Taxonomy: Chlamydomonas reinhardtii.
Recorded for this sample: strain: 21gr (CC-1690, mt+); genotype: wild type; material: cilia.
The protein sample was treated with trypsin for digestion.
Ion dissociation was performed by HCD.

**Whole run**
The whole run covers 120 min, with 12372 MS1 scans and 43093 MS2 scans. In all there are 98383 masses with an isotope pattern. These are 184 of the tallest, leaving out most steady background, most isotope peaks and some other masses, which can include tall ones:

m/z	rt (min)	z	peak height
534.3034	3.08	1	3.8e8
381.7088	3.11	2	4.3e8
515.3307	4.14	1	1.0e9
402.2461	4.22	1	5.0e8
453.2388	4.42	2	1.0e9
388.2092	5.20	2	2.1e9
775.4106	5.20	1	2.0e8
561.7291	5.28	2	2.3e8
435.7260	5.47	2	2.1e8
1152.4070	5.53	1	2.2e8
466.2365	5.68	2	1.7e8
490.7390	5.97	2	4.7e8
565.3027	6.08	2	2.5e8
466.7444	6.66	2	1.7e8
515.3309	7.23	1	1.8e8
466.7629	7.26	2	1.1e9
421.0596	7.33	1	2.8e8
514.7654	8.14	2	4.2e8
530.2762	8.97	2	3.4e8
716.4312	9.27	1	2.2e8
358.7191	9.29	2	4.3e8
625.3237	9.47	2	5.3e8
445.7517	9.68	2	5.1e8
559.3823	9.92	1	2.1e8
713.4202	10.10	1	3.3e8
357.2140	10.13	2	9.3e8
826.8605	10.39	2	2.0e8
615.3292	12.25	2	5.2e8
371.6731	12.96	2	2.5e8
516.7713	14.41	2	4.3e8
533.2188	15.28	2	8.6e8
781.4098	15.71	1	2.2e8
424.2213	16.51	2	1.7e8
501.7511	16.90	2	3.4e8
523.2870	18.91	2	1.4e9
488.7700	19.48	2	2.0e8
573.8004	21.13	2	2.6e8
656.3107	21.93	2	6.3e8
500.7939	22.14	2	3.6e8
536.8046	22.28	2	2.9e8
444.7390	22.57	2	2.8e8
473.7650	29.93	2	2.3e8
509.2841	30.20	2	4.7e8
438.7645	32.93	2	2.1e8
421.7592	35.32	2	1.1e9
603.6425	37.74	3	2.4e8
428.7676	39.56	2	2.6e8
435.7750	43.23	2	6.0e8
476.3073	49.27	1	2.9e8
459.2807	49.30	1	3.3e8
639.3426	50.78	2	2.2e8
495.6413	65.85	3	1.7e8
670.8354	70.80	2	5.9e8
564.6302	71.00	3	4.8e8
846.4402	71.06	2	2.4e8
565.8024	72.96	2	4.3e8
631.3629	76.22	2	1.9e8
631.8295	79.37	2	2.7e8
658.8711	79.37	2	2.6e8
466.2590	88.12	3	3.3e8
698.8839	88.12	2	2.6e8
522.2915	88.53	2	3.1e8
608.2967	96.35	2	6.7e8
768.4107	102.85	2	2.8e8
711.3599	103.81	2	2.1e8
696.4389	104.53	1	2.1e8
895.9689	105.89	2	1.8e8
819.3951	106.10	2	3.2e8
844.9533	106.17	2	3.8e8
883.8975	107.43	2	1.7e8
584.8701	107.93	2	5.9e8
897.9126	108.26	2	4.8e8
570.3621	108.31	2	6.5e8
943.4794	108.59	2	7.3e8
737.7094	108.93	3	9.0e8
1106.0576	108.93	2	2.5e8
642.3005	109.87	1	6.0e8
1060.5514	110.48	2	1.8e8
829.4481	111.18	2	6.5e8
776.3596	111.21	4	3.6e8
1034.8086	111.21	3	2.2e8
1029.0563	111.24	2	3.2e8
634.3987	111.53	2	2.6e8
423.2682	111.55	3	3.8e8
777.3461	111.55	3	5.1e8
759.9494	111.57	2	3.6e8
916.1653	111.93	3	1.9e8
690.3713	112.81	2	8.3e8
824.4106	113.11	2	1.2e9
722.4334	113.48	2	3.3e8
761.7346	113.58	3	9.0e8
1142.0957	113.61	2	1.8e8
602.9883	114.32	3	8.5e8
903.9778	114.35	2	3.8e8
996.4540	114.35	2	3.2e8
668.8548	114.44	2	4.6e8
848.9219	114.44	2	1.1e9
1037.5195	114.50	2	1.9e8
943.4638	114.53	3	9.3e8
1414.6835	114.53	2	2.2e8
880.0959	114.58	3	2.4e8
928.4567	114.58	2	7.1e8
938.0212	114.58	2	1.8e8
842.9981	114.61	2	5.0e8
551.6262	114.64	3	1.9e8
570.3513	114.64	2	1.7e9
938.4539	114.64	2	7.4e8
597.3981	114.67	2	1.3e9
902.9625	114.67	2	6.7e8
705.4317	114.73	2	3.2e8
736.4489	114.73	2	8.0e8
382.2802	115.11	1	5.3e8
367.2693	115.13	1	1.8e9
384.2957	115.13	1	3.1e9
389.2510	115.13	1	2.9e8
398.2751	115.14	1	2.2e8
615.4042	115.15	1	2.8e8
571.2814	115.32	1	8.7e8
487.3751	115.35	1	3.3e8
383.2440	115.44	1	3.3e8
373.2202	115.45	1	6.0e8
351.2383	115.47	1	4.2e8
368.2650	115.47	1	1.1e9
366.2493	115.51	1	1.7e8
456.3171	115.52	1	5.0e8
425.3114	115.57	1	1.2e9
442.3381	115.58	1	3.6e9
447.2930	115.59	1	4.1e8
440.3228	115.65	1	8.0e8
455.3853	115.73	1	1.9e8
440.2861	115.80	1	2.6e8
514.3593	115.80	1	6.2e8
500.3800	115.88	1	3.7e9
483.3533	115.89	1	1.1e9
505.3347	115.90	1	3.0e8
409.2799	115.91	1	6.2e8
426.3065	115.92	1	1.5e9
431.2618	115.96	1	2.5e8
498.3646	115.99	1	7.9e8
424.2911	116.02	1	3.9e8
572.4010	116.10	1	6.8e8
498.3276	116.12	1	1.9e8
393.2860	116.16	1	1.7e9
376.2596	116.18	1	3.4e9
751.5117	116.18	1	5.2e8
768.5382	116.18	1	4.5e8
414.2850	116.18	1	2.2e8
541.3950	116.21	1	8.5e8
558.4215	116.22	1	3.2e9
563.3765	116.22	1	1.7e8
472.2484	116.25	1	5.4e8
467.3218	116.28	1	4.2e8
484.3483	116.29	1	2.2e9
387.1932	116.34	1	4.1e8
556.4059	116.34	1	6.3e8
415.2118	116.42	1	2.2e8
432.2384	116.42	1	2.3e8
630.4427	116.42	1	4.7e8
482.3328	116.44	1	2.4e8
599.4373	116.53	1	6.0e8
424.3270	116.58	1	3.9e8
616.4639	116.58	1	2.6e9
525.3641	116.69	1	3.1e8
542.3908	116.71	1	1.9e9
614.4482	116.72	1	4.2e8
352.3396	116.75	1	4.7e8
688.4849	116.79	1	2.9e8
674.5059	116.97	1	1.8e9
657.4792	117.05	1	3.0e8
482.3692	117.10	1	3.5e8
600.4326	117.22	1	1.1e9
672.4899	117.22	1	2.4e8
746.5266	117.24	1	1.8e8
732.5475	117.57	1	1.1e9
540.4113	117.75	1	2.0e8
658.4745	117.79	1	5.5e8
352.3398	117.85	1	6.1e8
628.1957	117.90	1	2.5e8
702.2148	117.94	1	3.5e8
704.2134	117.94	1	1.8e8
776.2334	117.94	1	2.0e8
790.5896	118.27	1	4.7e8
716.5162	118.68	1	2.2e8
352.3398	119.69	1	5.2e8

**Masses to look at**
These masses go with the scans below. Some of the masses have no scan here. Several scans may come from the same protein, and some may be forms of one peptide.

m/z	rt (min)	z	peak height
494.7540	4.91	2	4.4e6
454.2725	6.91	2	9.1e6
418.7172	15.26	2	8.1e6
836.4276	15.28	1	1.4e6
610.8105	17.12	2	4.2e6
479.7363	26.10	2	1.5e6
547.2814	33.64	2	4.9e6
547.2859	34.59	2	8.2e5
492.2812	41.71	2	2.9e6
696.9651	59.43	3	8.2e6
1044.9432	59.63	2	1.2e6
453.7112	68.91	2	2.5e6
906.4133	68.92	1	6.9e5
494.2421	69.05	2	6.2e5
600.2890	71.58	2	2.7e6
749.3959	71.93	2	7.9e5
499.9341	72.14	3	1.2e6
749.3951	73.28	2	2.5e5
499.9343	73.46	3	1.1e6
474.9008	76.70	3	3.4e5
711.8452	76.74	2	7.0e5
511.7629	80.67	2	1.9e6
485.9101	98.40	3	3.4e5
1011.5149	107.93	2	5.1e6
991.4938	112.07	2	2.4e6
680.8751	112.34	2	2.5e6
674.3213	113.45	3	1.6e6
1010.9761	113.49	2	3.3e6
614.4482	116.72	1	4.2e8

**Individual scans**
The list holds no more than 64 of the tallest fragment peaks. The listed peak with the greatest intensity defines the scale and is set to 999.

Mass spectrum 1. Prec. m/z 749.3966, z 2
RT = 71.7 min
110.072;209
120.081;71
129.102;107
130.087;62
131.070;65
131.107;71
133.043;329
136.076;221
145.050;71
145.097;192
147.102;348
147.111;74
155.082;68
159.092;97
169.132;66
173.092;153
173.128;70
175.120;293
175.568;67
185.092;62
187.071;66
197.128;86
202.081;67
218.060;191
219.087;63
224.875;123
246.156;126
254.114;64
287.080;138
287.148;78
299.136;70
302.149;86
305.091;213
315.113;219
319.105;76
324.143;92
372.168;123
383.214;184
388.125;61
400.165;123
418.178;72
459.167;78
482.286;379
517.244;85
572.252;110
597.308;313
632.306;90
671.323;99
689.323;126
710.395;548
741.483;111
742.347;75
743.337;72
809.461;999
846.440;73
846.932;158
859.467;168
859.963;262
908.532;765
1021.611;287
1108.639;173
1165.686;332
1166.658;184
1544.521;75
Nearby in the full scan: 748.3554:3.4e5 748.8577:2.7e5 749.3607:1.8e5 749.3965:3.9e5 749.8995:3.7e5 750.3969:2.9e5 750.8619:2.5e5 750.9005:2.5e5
Fragment annotation: {"175.120": "y_1", "246.156": "y_2", "383.214": "y_3", "482.286": "y_4", "597.308": "y_5", "710.395": "y_6", "809.461": "y_7", "908.532": "y_8", "1021.611": "y_9", "1108.639": "y_10", "1165.686": "y_11", "173.092": "b_2", "689.323": "b_7", "155.082": "b_2-H2O", "315.113": "b_3-H2O", "459.167": "b_5-H2O", "572.252": "b_6-H2O", "671.323": "b_7-H2O", "145.097": "a_2", "218.060": "internal-C[+57.0215]G", "287.080": "internal-C[+57.0215]GS-H2O", "305.091": "internal-C[+57.0215]GS", "319.105": "internal-TC[+57.0215]G", "418.178": "internal-C[+57.0215]GSL", "110.072": "imm H", "133.043": "imm C(cam)"}
Best hit: ATC[+57.0215]GSLVVIDVHAR 0.99
Protein: Dynein axonemal heavy chain 7 (CHLRE_02g141606v5, A0A2K3E486)

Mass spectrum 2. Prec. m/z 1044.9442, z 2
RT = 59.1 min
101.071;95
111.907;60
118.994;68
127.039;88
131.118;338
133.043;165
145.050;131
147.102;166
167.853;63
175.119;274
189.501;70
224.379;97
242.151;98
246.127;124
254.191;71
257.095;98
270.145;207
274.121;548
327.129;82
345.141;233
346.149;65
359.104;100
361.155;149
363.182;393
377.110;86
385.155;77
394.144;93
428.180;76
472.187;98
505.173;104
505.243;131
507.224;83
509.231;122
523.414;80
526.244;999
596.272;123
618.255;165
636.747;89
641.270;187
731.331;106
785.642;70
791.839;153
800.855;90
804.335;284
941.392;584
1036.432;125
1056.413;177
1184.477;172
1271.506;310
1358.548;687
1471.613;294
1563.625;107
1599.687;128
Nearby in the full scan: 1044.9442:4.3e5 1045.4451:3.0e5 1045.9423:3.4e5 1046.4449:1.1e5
Fragment annotation: {"175.119": "y_1", "363.182": "y_3", "526.244": "y_4", "641.270": "y_5", "804.335": "y_6", "941.392": "y_7", "1056.413": "y_8", "1184.477": "y_9", "1271.506": "y_10", "1358.548": "y_11", "1471.613": "y_12", "1599.687": "y_13", "274.121": "b_2", "361.155": "b_3", "618.255": "b_5", "731.331": "b_6", "1563.625": "b_13", "346.149": "y_3-NH3", "791.839": "y_13-NH3++", "472.187": "b_4-H2O", "246.127": "a_2", "1036.432": "precursor-NH3++", "242.151": "internal-QL", "327.129": "internal-SEQ-H2O", "345.141": "internal-SEQ", "359.104": "internal-C[+57.0215]SE-H2O", "377.110": "internal-C[+57.0215]SE", "505.173": "internal-C[+57.0215]SEQ", "101.071": "imm Q", "133.043": "imm C(cam)"}
Best hit: LC[+57.0215]SEQLSSQDHYDYGMR 0.99
Protein: Dynein axonemal heavy chain 7 (CHLRE_02g141606v5, A0A2K3E486)

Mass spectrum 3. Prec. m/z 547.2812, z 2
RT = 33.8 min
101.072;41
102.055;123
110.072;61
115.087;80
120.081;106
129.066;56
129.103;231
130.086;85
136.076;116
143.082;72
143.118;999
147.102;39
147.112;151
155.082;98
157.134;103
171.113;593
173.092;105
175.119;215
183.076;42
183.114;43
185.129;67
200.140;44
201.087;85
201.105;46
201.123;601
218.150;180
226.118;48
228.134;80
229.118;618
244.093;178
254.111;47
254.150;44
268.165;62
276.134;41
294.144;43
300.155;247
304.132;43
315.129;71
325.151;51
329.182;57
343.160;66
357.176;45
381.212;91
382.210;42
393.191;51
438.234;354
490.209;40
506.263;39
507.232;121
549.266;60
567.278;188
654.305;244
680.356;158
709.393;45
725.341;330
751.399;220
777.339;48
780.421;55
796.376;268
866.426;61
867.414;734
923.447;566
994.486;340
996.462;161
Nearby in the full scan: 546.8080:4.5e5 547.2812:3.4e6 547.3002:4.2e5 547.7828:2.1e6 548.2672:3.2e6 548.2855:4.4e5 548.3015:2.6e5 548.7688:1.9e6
Fragment annotation: {"147.112": "y_1", "218.150": "y_2", "381.212": "y_3", "438.234": "y_4", "567.278": "y_5", "680.356": "y_6", "751.399": "y_7", "866.426": "y_8", "923.447": "y_9", "994.486": "y_10", "171.113": "b_2", "228.134": "b_3", "343.160": "b_4", "129.103": "y_1-H2O", "130.086": "y_1-NH3", "201.123": "y_2-NH3", "549.266": "y_5-H2O", "325.151": "b_4-H2O", "143.118": "a_2", "200.140": "a_3", "101.072": "internal-AG-CO", "129.066": "internal-AG", "157.134": "internal-AL-CO", "185.129": "internal-AL", "244.093": "internal-AGD", "300.155": "internal-DAL", "315.129": "internal-AGDA", "357.176": "internal-GDAL", "102.055": "imm E", "136.076": "imm Y"}
Best hit: VAGDALEGYAK 0.99
Protein: Dynein axonemal heavy chain 7 (CHLRE_02g141606v5, A0A2K3E486)

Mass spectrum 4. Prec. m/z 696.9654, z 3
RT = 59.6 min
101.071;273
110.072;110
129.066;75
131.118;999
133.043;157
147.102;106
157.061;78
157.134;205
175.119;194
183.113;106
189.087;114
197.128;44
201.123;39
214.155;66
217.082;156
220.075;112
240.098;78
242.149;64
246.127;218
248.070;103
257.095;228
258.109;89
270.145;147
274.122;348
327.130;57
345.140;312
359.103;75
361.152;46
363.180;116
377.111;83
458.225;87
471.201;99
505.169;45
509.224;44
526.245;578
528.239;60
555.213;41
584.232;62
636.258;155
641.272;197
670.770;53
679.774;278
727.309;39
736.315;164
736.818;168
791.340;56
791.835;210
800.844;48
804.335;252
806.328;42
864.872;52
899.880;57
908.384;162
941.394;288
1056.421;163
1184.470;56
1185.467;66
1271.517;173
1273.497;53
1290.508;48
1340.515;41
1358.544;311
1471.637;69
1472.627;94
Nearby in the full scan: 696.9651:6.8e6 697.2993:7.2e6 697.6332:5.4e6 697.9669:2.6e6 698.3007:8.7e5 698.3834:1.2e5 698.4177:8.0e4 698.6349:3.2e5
Same neutral mass as scan 2, at another charge. The peaks in common include scan 2's y_5, y_6, y_7, y_8, y_9, y_10, y_11 and y_12.
Fragment annotation: {"175.119": "y_1", "363.180": "y_3", "526.245": "y_4", "641.272": "y_5", "804.335": "y_6", "941.394": "y_7", "471.201": "y_7++", "1056.421": "y_8", "1184.470": "y_9", "1271.517": "y_10", "636.258": "y_10++", "1358.544": "y_11", "679.774": "y_11++", "1471.637": "y_12", "736.315": "y_12++", "864.872": "y_14++", "908.384": "y_15++", "274.122": "b_2", "361.152": "b_3", "584.232": "y_9-NH3++", "670.770": "y_11-H2O++", "727.309": "y_12-H2O++", "791.340": "y_13-H2O++", "791.835": "y_13-NH3++", "246.127": "a_2", "183.113": "internal-LS-H2O", "189.087": "internal-SE-CO", "201.123": "internal-LS", "214.155": "internal-QL-CO", "217.082": "internal-SE", "220.075": "internal-C[+57.0215]S-CO", "240.098": "internal-EQ-H2O", "242.149": "internal-QL", "248.070": "internal-C[+57.0215]S", "258.109": "internal-EQ", "327.130": "internal-SEQ-H2O", "345.140": "internal-SEQ", "359.103": "internal-C[+57.0215]SE-H2O", "377.111": "internal-C[+57.0215]SE", "458.225": "internal-SEQL", "505.169": "internal-C[+57.0215]SEQ", "101.071": "imm Q", "110.072": "imm H", "133.043": "imm C(cam)", "736.818": "y_12++ isotope", "1185.467": "y_9 isotope"}
Best hit: LC[+57.0215]SEQLSSQDHYDYGMR 0.99
Protein: Dynein axonemal heavy chain 7 (CHLRE_02g141606v5, A0A2K3E486)

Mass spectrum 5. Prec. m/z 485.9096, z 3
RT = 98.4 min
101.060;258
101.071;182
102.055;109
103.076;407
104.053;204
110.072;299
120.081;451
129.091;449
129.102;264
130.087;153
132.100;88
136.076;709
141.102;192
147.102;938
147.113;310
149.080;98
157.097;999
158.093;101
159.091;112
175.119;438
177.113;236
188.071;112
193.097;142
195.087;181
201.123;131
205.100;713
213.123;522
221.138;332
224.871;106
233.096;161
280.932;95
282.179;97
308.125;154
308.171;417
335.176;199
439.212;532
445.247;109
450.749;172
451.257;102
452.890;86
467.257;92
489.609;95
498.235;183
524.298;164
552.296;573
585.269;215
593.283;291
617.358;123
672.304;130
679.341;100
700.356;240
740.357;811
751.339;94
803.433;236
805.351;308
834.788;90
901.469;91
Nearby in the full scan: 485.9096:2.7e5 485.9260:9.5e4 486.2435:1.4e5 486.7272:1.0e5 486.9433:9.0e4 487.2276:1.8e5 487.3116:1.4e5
Fragment annotation: {"147.113": "y_1", "335.176": "y_3", "498.235": "y_4", "585.269": "y_5", "805.351": "y_7", "195.087": "b_2", "308.171": "b_3", "439.212": "b_4", "552.296": "b_5", "129.102": "y_1-H2O", "130.087": "y_1-NH3", "524.298": "a_5", "308.125": "internal-GYS", "104.053": "imm M", "110.072": "imm H", "136.076": "imm Y"}
Best hit: HGLMLVGYSYGMK 0.99
Protein: Dynein axonemal heavy chain 7 (CHLRE_02g141606v5, A0A2K3E486)

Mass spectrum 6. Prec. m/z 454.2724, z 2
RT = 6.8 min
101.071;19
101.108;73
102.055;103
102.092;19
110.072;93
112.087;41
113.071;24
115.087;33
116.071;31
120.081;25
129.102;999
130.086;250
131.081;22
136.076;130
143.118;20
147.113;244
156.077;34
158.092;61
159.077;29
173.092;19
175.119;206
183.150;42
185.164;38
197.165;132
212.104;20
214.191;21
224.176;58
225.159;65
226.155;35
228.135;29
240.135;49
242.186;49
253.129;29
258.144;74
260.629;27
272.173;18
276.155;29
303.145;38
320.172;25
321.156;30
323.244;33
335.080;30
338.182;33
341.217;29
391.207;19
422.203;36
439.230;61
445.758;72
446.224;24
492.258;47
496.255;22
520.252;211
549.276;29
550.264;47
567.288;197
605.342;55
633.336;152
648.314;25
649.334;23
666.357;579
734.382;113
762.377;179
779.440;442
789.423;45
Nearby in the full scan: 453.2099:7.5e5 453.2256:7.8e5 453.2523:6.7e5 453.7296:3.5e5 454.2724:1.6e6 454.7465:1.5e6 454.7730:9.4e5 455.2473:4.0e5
Fragment annotation: {"175.119": "y_1", "338.182": "y_2", "439.230": "y_3", "567.288": "y_4", "666.357": "y_5", "779.440": "y_6", "242.186": "b_2", "158.092": "y_1-NH3", "321.156": "y_2-NH3", "422.203": "y_3-NH3", "549.276": "y_4-H2O", "550.264": "y_4-NH3", "649.334": "y_5-NH3", "224.176": "b_2-H2O", "225.159": "b_2-NH3", "323.244": "b_3-H2O", "226.155": "b_4-H2O++", "101.108": "a_1", "214.191": "a_2", "445.758": "precursor-NH3++", "341.217": "internal-LVQ", "101.071": "imm Q", "112.087": "imm R-NH3", "136.076": "imm Y"}
Best hit: KLVQTYR 0.99
Protein: Dynein axonemal heavy chain 7 (CHLRE_02g141606v5, A0A2K3E486)
Probable co-eluting peptide: YRAELEK, charge 2, m/z 454.75; its peaks: y_1 147.113, y_2 276.155, b_2 320.172, b_3 391.207, b_4 520.252, b_5 633.336, b_6 762.377

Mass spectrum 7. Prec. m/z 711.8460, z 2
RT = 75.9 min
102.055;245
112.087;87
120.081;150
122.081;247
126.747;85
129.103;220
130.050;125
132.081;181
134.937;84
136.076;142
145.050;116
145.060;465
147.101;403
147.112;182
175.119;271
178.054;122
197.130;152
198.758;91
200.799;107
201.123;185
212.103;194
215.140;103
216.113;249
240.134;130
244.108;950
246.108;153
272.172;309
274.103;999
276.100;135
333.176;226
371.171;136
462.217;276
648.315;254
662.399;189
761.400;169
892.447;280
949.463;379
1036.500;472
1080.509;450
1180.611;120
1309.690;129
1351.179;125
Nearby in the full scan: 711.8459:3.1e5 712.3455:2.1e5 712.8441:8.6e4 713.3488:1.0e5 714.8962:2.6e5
Fragment annotation: {"147.112": "y_1", "333.176": "y_3", "462.217": "y_4", "648.315": "y_6", "761.400": "y_7", "892.447": "y_8", "949.463": "y_9", "1036.500": "y_10", "145.060": "b_2", "274.103": "b_3", "129.103": "y_1-H2O", "246.108": "a_3", "276.100": "internal-SGM", "102.055": "imm E"}
Best hit: SGEISGMLSVEGEK 0.99
Protein: Dynein axonemal heavy chain 7 (CHLRE_02g141606v5, A0A2K3E486)

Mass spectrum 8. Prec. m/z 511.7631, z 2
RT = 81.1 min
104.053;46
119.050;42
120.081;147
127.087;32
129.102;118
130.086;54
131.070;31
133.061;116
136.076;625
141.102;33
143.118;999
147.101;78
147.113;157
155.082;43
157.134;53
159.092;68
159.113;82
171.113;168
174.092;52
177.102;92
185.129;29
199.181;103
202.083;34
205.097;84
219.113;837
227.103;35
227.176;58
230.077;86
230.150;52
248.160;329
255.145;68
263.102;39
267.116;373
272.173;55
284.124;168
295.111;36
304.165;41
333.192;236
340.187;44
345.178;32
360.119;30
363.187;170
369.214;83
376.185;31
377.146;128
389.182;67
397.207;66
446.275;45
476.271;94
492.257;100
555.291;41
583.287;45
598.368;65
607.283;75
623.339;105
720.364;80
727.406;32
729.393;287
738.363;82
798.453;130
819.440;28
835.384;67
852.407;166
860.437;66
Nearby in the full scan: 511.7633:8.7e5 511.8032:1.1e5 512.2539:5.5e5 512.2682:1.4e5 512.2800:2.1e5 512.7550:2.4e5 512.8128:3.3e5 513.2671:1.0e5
Fragment annotation: {"147.113": "y_1", "248.160": "y_2", "363.187": "y_3", "476.271": "y_4", "623.339": "y_5", "738.363": "y_6", "852.407": "y_7", "171.113": "b_2", "129.102": "y_1-H2O", "130.086": "y_1-NH3", "230.150": "y_2-H2O", "345.178": "y_3-H2O", "835.384": "y_7-NH3", "143.118": "a_2", "376.185": "internal-DFL", "377.146": "internal-NDF", "120.081": "imm F"}
Best hit: GLNDFLDTK 0.99
Protein: Dynein axonemal heavy chain 7 (CHLRE_02g141606v5, A0A2K3E486)
Probable co-eluting peptide: GFVLDGYPR, charge 2, m/z 512.27; its peaks: b_2 205.097, y_2 272.173, b_3 304.165, y_4 492.257, y_5 607.283, y_6 720.364, y_7 819.440

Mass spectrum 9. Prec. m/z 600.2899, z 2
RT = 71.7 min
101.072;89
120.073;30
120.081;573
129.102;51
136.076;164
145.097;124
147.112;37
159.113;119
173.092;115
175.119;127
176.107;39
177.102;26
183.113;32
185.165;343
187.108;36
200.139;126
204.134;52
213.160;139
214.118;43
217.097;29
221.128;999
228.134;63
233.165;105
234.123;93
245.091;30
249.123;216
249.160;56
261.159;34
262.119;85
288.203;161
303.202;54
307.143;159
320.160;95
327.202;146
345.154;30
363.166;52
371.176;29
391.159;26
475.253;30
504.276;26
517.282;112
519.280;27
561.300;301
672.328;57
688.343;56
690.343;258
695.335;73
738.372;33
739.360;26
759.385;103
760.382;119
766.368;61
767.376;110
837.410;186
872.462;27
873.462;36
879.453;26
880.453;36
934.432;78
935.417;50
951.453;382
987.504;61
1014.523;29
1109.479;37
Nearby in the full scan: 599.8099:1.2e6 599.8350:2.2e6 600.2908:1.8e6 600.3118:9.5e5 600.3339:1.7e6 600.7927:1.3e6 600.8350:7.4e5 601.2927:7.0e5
Fragment annotation: {"175.119": "y_1", "288.203": "y_2", "504.276": "y_4", "561.300": "y_5", "690.343": "y_6", "837.410": "y_7", "951.453": "y_8", "249.123": "b_2", "363.166": "b_3", "672.328": "y_6-H2O", "934.432": "y_8-NH3", "345.154": "b_3-H2O", "221.128": "a_2", "234.123": "internal-FN-CO", "262.119": "internal-FN", "391.159": "internal-NFE", "120.081": "imm F"}
Best hit: TFNFEGSEIR 0.99
Protein: Dynein axonemal heavy chain 7 (CHLRE_02g141606v5, A0A2K3E486)
Probable co-eluting peptide: TAFIAGYGDVGK, charge 2, m/z 599.81; its peaks: y_1 147.112, b_2 173.092, y_2 204.134, y_3 303.202, b_3 320.160, y_5 475.253, y_7 695.335, y_8 766.368, y_9 879.453

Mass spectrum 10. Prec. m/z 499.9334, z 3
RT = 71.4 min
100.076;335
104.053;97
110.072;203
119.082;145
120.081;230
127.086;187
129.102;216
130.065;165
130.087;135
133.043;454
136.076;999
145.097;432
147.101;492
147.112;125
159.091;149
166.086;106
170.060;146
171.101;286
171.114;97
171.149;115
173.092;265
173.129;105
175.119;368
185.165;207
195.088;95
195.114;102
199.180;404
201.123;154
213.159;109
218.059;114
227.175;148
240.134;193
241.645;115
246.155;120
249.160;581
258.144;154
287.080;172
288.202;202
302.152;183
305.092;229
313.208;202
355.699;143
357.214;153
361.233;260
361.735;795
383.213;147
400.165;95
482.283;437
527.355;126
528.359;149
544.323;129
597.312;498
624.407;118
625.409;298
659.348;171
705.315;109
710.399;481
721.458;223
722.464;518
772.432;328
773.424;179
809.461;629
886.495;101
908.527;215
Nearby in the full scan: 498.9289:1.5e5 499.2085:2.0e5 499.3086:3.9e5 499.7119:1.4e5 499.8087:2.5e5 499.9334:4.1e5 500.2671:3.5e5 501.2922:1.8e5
Same neutral mass as scan 1, in a different charge state and at about the same time. Recurring here: that scan's y_1, y_2, y_3, y_4, y_5, y_6, y_7 and y_8.
Fragment annotation: {"175.119": "y_1", "246.155": "y_2", "383.213": "y_3", "482.283": "y_4", "241.645": "y_4++", "597.312": "y_5", "710.399": "y_6", "355.699": "y_6++", "809.461": "y_7", "908.527": "y_8", "173.092": "b_2", "145.097": "a_2", "240.134": "internal-GSL-H2O", "258.144": "internal-GSL", "287.080": "internal-C[+57.0215]GS-H2O", "305.092": "internal-C[+57.0215]GS", "357.214": "internal-GSLV", "110.072": "imm H", "133.043": "imm C(cam)"}
Best hit: ATC[+57.0215]GSLVVIDVHAR 0.99
Protein: Dynein axonemal heavy chain 7 (CHLRE_02g141606v5, A0A2K3E486)

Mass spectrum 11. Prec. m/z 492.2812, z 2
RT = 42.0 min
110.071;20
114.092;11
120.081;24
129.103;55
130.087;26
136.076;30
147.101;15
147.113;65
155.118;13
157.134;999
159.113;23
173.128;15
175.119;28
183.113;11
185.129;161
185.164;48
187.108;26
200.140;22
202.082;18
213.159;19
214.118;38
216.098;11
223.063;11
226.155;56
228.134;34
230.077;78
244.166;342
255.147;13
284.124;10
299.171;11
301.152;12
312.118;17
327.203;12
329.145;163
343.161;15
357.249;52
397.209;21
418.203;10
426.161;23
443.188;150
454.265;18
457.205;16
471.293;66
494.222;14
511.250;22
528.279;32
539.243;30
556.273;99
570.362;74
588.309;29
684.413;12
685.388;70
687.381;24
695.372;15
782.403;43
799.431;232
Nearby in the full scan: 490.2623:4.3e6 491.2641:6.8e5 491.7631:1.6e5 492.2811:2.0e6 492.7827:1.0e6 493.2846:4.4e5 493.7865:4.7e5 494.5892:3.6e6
Fragment annotation: {"147.113": "y_1", "244.166": "y_2", "357.249": "y_3", "471.293": "y_4", "570.362": "y_5", "685.388": "y_6", "799.431": "y_7", "185.129": "b_2", "299.171": "b_3", "129.103": "y_1-H2O", "130.087": "y_1-NH3", "226.155": "y_2-H2O", "454.265": "y_4-NH3", "782.403": "y_7-NH3", "157.134": "a_2", "200.140": "internal-IN-CO", "202.082": "internal-ND-CO", "214.118": "internal-VN", "228.134": "internal-IN", "230.077": "internal-ND", "327.203": "internal-VNL", "329.145": "internal-NDV", "343.161": "internal-IND", "443.188": "internal-NDVN"}
Best hit: AINDVNLPK 0.99
Protein: Dynein axonemal heavy chain 7 (CHLRE_02g141606v5, A0A2K3E486)

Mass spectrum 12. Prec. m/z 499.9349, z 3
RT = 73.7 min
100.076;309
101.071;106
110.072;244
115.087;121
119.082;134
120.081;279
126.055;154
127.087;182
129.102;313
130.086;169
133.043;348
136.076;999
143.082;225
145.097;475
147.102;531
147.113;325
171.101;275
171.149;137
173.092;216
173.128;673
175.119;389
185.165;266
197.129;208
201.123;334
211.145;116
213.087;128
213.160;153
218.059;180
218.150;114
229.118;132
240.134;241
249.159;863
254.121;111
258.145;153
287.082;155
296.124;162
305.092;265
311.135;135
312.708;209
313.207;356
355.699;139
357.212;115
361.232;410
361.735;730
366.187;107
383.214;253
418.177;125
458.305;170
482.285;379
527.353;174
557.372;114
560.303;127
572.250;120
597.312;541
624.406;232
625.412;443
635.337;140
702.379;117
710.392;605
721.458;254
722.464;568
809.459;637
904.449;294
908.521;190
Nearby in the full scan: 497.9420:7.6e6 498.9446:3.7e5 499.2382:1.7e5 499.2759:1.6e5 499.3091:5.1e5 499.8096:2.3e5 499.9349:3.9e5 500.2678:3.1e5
Same neutral mass as scan 1, at another charge, but 2 min later. The peaks in common include scan 1's b_2, y_1, y_3, y_4, y_5, y_6, y_7 and y_8.
Fragment annotation: {"175.119": "y_1", "383.214": "y_3", "482.285": "y_4", "597.312": "y_5", "710.392": "y_6", "355.699": "y_6++", "809.459": "y_7", "908.521": "y_8", "173.092": "b_2", "366.187": "y_3-NH3", "572.250": "b_6-H2O", "145.097": "a_2", "240.134": "internal-GSL-H2O", "258.145": "internal-GSL", "287.082": "internal-C[+57.0215]GS-H2O", "305.092": "internal-C[+57.0215]GS", "357.212": "internal-GSLV", "418.177": "internal-C[+57.0215]GSL", "110.072": "imm H", "133.043": "imm C(cam)"}
Best hit: ATC[+57.0215]GSLVVIDVHAR 0.99
Protein: Dynein axonemal heavy chain 7 (CHLRE_02g141606v5, A0A2K3E486)

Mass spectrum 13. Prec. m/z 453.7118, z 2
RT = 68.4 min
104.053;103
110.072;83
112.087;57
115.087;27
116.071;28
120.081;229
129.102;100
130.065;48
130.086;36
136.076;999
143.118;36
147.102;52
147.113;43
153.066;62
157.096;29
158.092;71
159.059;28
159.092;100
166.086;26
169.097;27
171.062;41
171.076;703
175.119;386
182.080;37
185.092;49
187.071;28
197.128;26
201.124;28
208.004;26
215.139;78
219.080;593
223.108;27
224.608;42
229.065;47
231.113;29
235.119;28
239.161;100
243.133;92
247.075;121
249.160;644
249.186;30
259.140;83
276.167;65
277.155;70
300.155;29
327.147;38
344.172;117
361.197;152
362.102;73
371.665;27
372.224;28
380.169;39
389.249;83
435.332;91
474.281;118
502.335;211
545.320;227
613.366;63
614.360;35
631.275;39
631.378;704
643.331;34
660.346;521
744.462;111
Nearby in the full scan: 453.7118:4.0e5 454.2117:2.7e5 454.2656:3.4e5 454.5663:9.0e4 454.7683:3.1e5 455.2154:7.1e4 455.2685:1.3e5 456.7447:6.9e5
Fragment annotation: {"175.119": "y_1", "361.197": "y_2", "474.281": "y_3", "545.320": "y_4", "660.346": "y_5", "247.075": "b_2", "362.102": "b_3", "158.092": "y_1-NH3", "344.172": "y_2-NH3", "229.065": "b_2-H2O", "219.080": "a_2", "300.155": "internal-DAI", "104.053": "imm M", "112.087": "imm R-NH3", "159.092": "imm W"}
Best hit: DMDAIWR 0.99
Protein: Dynein axonemal heavy chain 7 (CHLRE_02g141606v5, A0A2K3E486)

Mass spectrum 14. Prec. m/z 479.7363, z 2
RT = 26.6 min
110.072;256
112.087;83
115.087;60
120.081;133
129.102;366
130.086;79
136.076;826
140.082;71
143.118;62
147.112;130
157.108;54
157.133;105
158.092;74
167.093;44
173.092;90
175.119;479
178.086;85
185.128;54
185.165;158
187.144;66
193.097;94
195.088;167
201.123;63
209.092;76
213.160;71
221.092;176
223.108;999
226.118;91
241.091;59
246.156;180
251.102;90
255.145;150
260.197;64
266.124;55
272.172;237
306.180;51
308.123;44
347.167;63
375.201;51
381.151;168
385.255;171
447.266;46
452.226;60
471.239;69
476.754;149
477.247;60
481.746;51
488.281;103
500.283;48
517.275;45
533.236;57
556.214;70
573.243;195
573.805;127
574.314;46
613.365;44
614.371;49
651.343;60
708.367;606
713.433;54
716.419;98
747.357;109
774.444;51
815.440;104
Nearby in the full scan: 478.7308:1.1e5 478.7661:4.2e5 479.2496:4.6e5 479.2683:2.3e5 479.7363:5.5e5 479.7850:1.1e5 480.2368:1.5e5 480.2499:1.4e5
Fragment annotation: {"175.119": "y_1", "246.156": "y_2", "375.201": "y_3", "488.281": "y_4", "651.343": "y_5", "708.367": "y_6", "251.102": "b_2", "308.123": "b_3", "157.108": "y_1-H2O", "158.092": "y_1-NH3", "223.108": "a_2", "193.097": "internal-YG-CO", "221.092": "internal-YG", "112.087": "imm R-NH3", "136.076": "imm Y"}
Best hit: SYGYLEAR 0.99
Protein: Dynein axonemal heavy chain 7 (CHLRE_02g141606v5, A0A2K3E486)

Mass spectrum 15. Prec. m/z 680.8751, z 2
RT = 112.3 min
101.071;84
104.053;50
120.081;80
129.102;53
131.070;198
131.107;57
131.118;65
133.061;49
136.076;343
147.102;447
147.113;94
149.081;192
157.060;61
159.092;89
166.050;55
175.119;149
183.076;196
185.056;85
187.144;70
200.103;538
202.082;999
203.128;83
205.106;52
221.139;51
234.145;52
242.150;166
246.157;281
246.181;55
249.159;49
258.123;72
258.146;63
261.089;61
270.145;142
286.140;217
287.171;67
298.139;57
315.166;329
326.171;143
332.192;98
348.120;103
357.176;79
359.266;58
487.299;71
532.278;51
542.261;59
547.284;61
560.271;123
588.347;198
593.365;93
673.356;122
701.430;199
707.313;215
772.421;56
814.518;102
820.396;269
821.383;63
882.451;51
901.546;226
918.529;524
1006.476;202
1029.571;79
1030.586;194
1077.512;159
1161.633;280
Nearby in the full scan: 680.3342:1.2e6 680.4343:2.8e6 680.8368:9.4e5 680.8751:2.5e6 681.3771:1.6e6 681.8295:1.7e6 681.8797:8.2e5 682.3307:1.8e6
Fragment annotation: {"147.113": "y_1", "246.181": "y_2", "359.266": "y_3", "593.365": "y_5", "918.529": "y_8", "202.082": "b_2", "315.166": "b_3", "129.102": "y_1-H2O", "1029.571": "y_9-NH3", "185.056": "b_2-NH3", "298.139": "b_3-NH3", "287.171": "a_3", "326.171": "internal-PLD", "560.271": "internal-PLDSF", "673.356": "internal-PLDSFI", "101.071": "imm Q", "120.081": "imm F"}
Best hit: SNLQPLDSFIVK 0.90
Protein: Dynein axonemal heavy chain 7 (CHLRE_02g141606v5, A0A2K3E486)
Probable co-eluting peptide: DGIAWLC[+57.0215]SVDAR, charge 2, m/z 681.83; its peaks: y_1 175.119, y_2 246.157, b_3 286.140, b_4 357.176, y_5 547.284, y_6 707.313, y_7 820.396, y_8 1006.476, y_9 1077.512

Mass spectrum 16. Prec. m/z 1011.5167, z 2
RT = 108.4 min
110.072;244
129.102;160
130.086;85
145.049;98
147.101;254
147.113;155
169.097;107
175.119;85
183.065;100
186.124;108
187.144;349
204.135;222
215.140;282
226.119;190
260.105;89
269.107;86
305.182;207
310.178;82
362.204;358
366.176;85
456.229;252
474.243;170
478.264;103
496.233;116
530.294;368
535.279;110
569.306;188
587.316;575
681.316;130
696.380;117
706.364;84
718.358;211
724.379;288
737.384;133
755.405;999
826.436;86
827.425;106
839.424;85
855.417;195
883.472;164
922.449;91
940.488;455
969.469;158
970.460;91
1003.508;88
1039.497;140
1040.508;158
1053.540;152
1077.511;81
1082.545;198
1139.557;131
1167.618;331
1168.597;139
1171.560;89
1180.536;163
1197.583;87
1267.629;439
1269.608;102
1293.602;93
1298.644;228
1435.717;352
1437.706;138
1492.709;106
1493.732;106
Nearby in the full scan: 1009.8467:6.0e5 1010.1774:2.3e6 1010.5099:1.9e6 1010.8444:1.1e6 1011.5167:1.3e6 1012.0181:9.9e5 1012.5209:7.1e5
Fragment annotation: {"147.113": "y_1", "204.135": "y_2", "305.182": "y_3", "362.204": "y_4", "530.294": "y_6", "755.405": "y_9", "826.436": "y_10", "883.472": "y_11", "940.488": "y_12", "1167.618": "y_14", "1298.644": "y_15", "215.140": "b_2", "474.243": "b_5", "587.316": "b_6", "724.379": "b_7", "855.417": "b_8", "969.469": "b_9", "1082.545": "b_10", "1139.557": "b_11", "1267.629": "b_13", "1435.717": "b_15", "718.358": "b_15++", "129.102": "y_1-H2O", "130.086": "y_1-NH3", "186.124": "y_2-H2O", "737.384": "y_9-H2O", "456.229": "b_5-H2O", "569.306": "b_6-H2O", "706.364": "b_7-H2O", "187.144": "a_2", "827.425": "a_8", "169.097": "internal-AP", "226.119": "internal-GAP", "260.105": "internal-MGA", "269.107": "internal-HM", "496.233": "internal-IHMN", "110.072": "imm H"}
Best hit: TLMGAIHMNLGGAPAGPAGTGK 0.99
Protein: Dynein axonemal heavy chain 7 (CHLRE_02g141606v5, A0A2K3E486)

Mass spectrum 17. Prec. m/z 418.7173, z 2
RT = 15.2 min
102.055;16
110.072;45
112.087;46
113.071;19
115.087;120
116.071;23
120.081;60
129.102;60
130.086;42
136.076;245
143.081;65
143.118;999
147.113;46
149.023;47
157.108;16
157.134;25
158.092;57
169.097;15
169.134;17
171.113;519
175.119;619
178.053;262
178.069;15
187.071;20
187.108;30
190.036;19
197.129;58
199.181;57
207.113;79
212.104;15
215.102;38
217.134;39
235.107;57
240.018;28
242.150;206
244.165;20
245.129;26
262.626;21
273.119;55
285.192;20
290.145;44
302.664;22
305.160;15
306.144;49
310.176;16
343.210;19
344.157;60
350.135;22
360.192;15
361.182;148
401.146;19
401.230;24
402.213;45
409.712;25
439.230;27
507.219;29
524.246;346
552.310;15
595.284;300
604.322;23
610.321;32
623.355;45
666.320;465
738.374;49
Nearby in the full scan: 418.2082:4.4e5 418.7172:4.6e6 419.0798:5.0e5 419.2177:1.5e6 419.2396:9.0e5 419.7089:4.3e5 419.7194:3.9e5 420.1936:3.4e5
Fragment annotation: {"175.119": "y_1", "290.145": "y_2", "361.182": "y_3", "524.246": "y_4", "262.626": "y_4++", "595.284": "y_5", "666.320": "y_6", "171.113": "b_2", "242.150": "b_3", "157.108": "y_1-H2O", "158.092": "y_1-NH3", "273.119": "y_2-NH3", "344.157": "y_3-NH3", "507.219": "y_4-NH3", "143.118": "a_2", "409.712": "precursor-H2O++", "115.087": "internal-AA-CO", "143.081": "internal-AA", "187.071": "internal-AD", "207.113": "internal-AY-CO", "235.107": "internal-AY", "306.144": "internal-AAY", "350.135": "internal-YAD", "112.087": "imm R-NH3", "136.076": "imm Y"}
Best hit: GLAAYADR 0.99
Protein: Dynein axonemal heavy chain 7 (CHLRE_02g141606v5, A0A2K3E486)

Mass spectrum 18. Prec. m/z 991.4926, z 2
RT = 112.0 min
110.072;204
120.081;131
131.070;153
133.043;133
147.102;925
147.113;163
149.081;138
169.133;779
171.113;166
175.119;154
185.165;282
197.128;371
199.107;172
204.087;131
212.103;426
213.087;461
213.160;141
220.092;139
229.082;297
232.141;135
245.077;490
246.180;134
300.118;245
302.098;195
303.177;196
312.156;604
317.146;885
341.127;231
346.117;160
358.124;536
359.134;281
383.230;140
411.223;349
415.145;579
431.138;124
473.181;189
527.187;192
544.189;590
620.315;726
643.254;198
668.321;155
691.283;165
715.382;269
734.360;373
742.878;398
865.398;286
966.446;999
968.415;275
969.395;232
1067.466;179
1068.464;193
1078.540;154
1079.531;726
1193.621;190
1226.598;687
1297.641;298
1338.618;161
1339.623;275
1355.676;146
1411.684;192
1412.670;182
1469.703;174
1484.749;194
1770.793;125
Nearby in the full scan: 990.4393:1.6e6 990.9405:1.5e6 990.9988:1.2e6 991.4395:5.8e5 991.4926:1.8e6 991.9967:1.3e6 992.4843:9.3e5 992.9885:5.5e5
Fragment annotation: {"175.119": "y_1", "232.141": "y_2", "303.177": "y_3", "620.315": "y_6", "734.360": "y_7", "865.398": "y_8", "966.446": "y_9", "1079.531": "y_10", "1226.598": "y_11", "1297.641": "y_12", "1411.684": "y_13", "213.160": "b_2", "185.165": "a_2", "346.117": "internal-C[+57.0215]NA", "473.181": "internal-PTC[+57.0215]N", "691.283": "internal-PTC[+57.0215]NAF", "120.081": "imm F", "133.043": "imm C(cam)"}
Best hit: LVPTC[+57.0215]NAFITMNPGYAGR 0.90
Protein: Dynein axonemal heavy chain 7 (CHLRE_02g141606v5, A0A2K3E486)

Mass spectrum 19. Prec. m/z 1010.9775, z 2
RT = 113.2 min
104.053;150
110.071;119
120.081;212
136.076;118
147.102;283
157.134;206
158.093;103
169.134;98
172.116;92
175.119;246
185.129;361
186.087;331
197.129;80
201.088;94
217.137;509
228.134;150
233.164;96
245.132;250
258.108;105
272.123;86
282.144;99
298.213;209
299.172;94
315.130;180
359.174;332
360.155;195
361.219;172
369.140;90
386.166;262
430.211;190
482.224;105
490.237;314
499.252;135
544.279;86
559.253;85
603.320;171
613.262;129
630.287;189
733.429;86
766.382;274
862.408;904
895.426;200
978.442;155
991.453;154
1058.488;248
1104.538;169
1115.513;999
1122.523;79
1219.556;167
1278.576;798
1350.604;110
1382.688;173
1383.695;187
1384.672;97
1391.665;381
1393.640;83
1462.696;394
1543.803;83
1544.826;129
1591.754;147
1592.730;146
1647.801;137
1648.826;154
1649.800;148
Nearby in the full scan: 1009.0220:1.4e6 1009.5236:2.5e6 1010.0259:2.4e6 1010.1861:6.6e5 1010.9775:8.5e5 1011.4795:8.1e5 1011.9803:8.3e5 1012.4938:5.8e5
Fragment annotation: {"175.119": "y_1", "490.237": "y_5", "603.320": "y_6", "766.382": "y_7", "895.426": "y_8", "1058.488": "y_9", "1115.513": "y_10", "1278.576": "y_11", "1391.665": "y_12", "1462.696": "y_13", "245.132": "b_2", "359.174": "b_3", "430.211": "b_4", "559.253": "b_5", "630.287": "b_6", "158.093": "y_1-NH3", "613.262": "b_6-NH3", "217.137": "a_2", "157.134": "internal-AL-CO", "185.129": "internal-AL", "186.087": "internal-NA", "201.088": "internal-AE", "228.134": "internal-IN", "272.123": "internal-AEA", "299.172": "internal-INA", "315.130": "internal-NAE", "386.166": "internal-NAEA", "104.053": "imm M", "136.076": "imm Y"}
Best hit: MINAEALYGYEYLGNSGR 0.99
Protein: Dynein axonemal heavy chain 7 (CHLRE_02g141606v5, A0A2K3E486)

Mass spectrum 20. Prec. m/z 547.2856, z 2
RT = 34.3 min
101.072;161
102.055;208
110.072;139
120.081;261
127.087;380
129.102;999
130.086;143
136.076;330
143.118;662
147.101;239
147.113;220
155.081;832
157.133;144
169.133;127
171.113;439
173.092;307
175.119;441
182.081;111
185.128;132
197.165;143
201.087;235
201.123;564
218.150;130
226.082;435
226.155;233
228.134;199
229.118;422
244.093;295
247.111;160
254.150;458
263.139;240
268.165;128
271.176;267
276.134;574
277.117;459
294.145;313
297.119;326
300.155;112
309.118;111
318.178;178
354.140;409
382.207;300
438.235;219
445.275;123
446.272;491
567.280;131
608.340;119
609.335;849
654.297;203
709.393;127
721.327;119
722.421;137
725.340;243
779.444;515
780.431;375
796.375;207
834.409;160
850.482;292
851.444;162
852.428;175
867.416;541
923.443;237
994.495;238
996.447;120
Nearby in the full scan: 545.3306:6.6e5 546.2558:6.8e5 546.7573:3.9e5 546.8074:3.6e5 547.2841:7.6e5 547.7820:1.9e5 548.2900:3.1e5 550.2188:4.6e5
The same precursor as scan 3. Shared peaks include scan 3's b_2, b_3, y_1, y_2, y_4, y_5 and y_9.
Fragment annotation: {"147.113": "y_1", "218.150": "y_2", "438.235": "y_4", "567.280": "y_5", "923.443": "y_9", "171.113": "b_2", "228.134": "b_3", "129.102": "y_1-H2O", "130.086": "y_1-NH3", "201.123": "y_2-NH3", "143.118": "a_2", "102.055": "imm E", "136.076": "imm Y"}
Best hit: VAGDALEGYAK 0.90
Protein: Dynein axonemal heavy chain 7 (CHLRE_02g141606v5, A0A2K3E486)
Probable co-eluting peptide: ENAGLYGTIR, charge 2, m/z 547.29; its peaks: y_1 175.119, b_2 244.093, y_4 446.272, y_5 609.335, y_6 722.421, y_7 779.444, y_8 850.482

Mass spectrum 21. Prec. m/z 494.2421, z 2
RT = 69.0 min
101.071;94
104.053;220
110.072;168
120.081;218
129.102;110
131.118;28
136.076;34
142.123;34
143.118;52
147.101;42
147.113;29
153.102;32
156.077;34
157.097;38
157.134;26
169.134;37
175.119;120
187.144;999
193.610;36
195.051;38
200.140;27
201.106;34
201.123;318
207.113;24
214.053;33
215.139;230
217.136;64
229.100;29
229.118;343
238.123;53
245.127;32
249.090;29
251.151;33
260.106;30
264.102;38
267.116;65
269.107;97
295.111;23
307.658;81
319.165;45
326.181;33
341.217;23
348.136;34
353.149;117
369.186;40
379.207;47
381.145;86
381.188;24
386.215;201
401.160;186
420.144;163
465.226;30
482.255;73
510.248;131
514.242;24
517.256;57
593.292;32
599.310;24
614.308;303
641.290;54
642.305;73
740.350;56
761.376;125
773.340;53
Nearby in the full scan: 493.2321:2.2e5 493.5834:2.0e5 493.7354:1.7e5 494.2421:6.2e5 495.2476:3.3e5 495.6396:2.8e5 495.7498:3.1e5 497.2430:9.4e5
Fragment annotation: {"264.102": "y_2", "401.160": "y_3", "514.242": "y_4", "642.305": "y_6", "773.340": "y_7", "215.139": "b_2", "187.144": "a_2", "260.106": "internal-MGA", "379.207": "internal-GAIH", "104.053": "imm M", "110.072": "imm H"}
Best hit: TLMGAIHMN 0.65
Protein: Dynein axonemal heavy chain 7 (CHLRE_02g141606v5, A0A2K3E486), if the peptide is right

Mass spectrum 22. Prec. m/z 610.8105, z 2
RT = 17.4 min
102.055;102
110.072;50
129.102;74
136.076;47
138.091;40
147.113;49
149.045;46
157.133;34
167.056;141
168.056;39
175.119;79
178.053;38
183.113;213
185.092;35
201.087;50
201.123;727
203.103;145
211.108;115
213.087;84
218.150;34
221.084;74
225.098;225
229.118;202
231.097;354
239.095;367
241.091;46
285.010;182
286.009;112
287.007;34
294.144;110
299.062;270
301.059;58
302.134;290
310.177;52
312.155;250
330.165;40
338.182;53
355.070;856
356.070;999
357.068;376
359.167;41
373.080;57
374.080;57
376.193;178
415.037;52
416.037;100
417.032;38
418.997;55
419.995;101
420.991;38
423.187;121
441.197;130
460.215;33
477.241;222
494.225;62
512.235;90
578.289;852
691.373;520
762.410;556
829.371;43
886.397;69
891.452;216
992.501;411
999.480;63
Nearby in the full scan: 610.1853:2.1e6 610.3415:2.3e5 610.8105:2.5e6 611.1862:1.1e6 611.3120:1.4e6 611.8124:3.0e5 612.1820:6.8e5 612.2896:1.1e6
Fragment annotation: {"175.119": "y_1", "376.193": "y_4", "477.241": "y_5", "578.289": "y_6", "691.373": "y_7", "762.410": "y_8", "891.452": "y_9", "992.501": "y_10", "229.118": "b_2", "330.165": "b_3", "359.167": "y_4-NH3", "460.215": "y_5-NH3", "211.108": "b_2-H2O", "312.155": "b_3-H2O", "441.197": "b_4-H2O", "512.235": "b_5-H2O", "102.055": "a_1", "201.123": "a_2", "185.092": "internal-TT-H2O", "201.087": "internal-EA", "203.103": "internal-TT", "213.087": "internal-TE-H2O", "231.097": "internal-TE", "302.134": "internal-TEA"}
Best hit: EVTEAITTGGSR 0.99
Protein: Dynein axonemal heavy chain 7 (CHLRE_02g141606v5, A0A2K3E486)

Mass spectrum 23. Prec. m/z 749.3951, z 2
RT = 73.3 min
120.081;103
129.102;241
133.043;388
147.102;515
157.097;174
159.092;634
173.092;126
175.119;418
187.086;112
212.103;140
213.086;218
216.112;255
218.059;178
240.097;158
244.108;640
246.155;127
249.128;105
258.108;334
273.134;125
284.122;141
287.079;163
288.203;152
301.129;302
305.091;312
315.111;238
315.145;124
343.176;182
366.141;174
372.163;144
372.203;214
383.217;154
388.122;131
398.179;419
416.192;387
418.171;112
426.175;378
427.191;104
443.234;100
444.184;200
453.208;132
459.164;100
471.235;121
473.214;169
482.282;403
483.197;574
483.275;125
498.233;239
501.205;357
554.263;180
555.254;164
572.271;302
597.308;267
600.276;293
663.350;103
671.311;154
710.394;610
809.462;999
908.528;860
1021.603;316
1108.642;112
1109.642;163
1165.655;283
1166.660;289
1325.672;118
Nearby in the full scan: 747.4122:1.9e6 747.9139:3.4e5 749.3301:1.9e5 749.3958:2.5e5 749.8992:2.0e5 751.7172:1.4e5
Same neutral mass as scan 10, in a different charge state, but 2 min later. Recurring here: that scan's y_1, y_2, y_3, y_4, y_5, y_6, y_7 and y_8.
Fragment annotation: {"175.119": "y_1", "246.155": "y_2", "383.217": "y_3", "482.282": "y_4", "597.308": "y_5", "710.394": "y_6", "809.462": "y_7", "908.528": "y_8", "1021.603": "y_9", "1108.642": "y_10", "1165.655": "y_11", "663.350": "y_12++", "173.092": "b_2", "315.111": "b_3-H2O", "459.164": "b_5-H2O", "671.311": "b_7-H2O", "287.079": "internal-C[+57.0215]GS-H2O", "305.091": "internal-C[+57.0215]GS", "418.171": "internal-C[+57.0215]GSL", "133.043": "imm C(cam)", "1166.660": "y_11 isotope"}
Best hit: ATC[+57.0215]GSLVVIDVHAR 0.99
Protein: Dynein axonemal heavy chain 7 (CHLRE_02g141606v5, A0A2K3E486)

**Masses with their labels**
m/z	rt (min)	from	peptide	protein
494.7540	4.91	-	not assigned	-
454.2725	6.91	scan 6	KLVQTYR	Dynein axonemal heavy chain 7 (A0A2K3E486)
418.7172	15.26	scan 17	GLAAYADR	Dynein axonemal heavy chain 7 (A0A2K3E486)
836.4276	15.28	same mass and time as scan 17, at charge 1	GLAAYADR	Dynein axonemal heavy chain 7 (A0A2K3E486)
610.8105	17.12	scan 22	EVTEAITTGGSR	Dynein axonemal heavy chain 7 (A0A2K3E486)
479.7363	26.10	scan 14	SYGYLEAR	Dynein axonemal heavy chain 7 (A0A2K3E486)
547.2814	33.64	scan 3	VAGDALEGYAK	Dynein axonemal heavy chain 7 (A0A2K3E486)
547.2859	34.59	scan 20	VAGDALEGYAK	Dynein axonemal heavy chain 7 (A0A2K3E486)
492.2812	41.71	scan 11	AINDVNLPK	Dynein axonemal heavy chain 7 (A0A2K3E486)
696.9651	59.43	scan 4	LC[+57.0215]SEQLSSQDHYDYGMR	Dynein axonemal heavy chain 7 (A0A2K3E486)
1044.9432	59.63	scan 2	LC[+57.0215]SEQLSSQDHYDYGMR	Dynein axonemal heavy chain 7 (A0A2K3E486)
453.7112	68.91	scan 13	DMDAIWR	Dynein axonemal heavy chain 7 (A0A2K3E486)
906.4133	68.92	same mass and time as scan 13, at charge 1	DMDAIWR	Dynein axonemal heavy chain 7 (A0A2K3E486)
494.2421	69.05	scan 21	TLMGAIHMN (uncertain)	Dynein axonemal heavy chain 7 (A0A2K3E486), if the peptide is right
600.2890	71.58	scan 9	TFNFEGSEIR	Dynein axonemal heavy chain 7 (A0A2K3E486)
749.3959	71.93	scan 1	ATC[+57.0215]GSLVVIDVHAR	Dynein axonemal heavy chain 7 (A0A2K3E486)
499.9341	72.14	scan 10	ATC[+57.0215]GSLVVIDVHAR	Dynein axonemal heavy chain 7 (A0A2K3E486)
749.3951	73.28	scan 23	ATC[+57.0215]GSLVVIDVHAR	Dynein axonemal heavy chain 7 (A0A2K3E486)
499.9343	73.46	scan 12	ATC[+57.0215]GSLVVIDVHAR	Dynein axonemal heavy chain 7 (A0A2K3E486)
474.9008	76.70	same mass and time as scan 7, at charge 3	SGEISGMLSVEGEK	Dynein axonemal heavy chain 7 (A0A2K3E486)
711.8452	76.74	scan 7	SGEISGMLSVEGEK	Dynein axonemal heavy chain 7 (A0A2K3E486)
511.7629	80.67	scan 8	GLNDFLDTK	Dynein axonemal heavy chain 7 (A0A2K3E486)
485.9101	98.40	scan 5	HGLMLVGYSYGMK	Dynein axonemal heavy chain 7 (A0A2K3E486)
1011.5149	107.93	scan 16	TLMGAIHMNLGGAPAGPAGTGK	Dynein axonemal heavy chain 7 (A0A2K3E486)
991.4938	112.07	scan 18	LVPTC[+57.0215]NAFITMNPGYAGR	Dynein axonemal heavy chain 7 (A0A2K3E486)
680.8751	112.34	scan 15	SNLQPLDSFIVK	Dynein axonemal heavy chain 7 (A0A2K3E486)
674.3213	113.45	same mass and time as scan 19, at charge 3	MINAEALYGYEYLGNSGR	Dynein axonemal heavy chain 7 (A0A2K3E486)
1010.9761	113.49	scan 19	MINAEALYGYEYLGNSGR	Dynein axonemal heavy chain 7 (A0A2K3E486)
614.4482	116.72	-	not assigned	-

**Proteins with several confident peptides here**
- Scans 1, 2, 3, 4, 5, 6, 7, 8, 9, 10, 11, 12, 13, 14, 15, 16, 17, 18, 19, 20, 22 and 23: 17 peptides of Dynein axonemal heavy chain 7 (CHLRE_02g141606v5, A0A2K3E486). These scans cover residues 1131-1137, 1175-1183, 1230-1243, 1276-1286, 1312-1331, 1353-1366, 1413-1430, 1443-1464, 1540-1567, 1598-1605, 1610-1633, 1661-1669, 1710-1721 and 1733-1745 of its 4152 residues. Scan 21 may belong here too.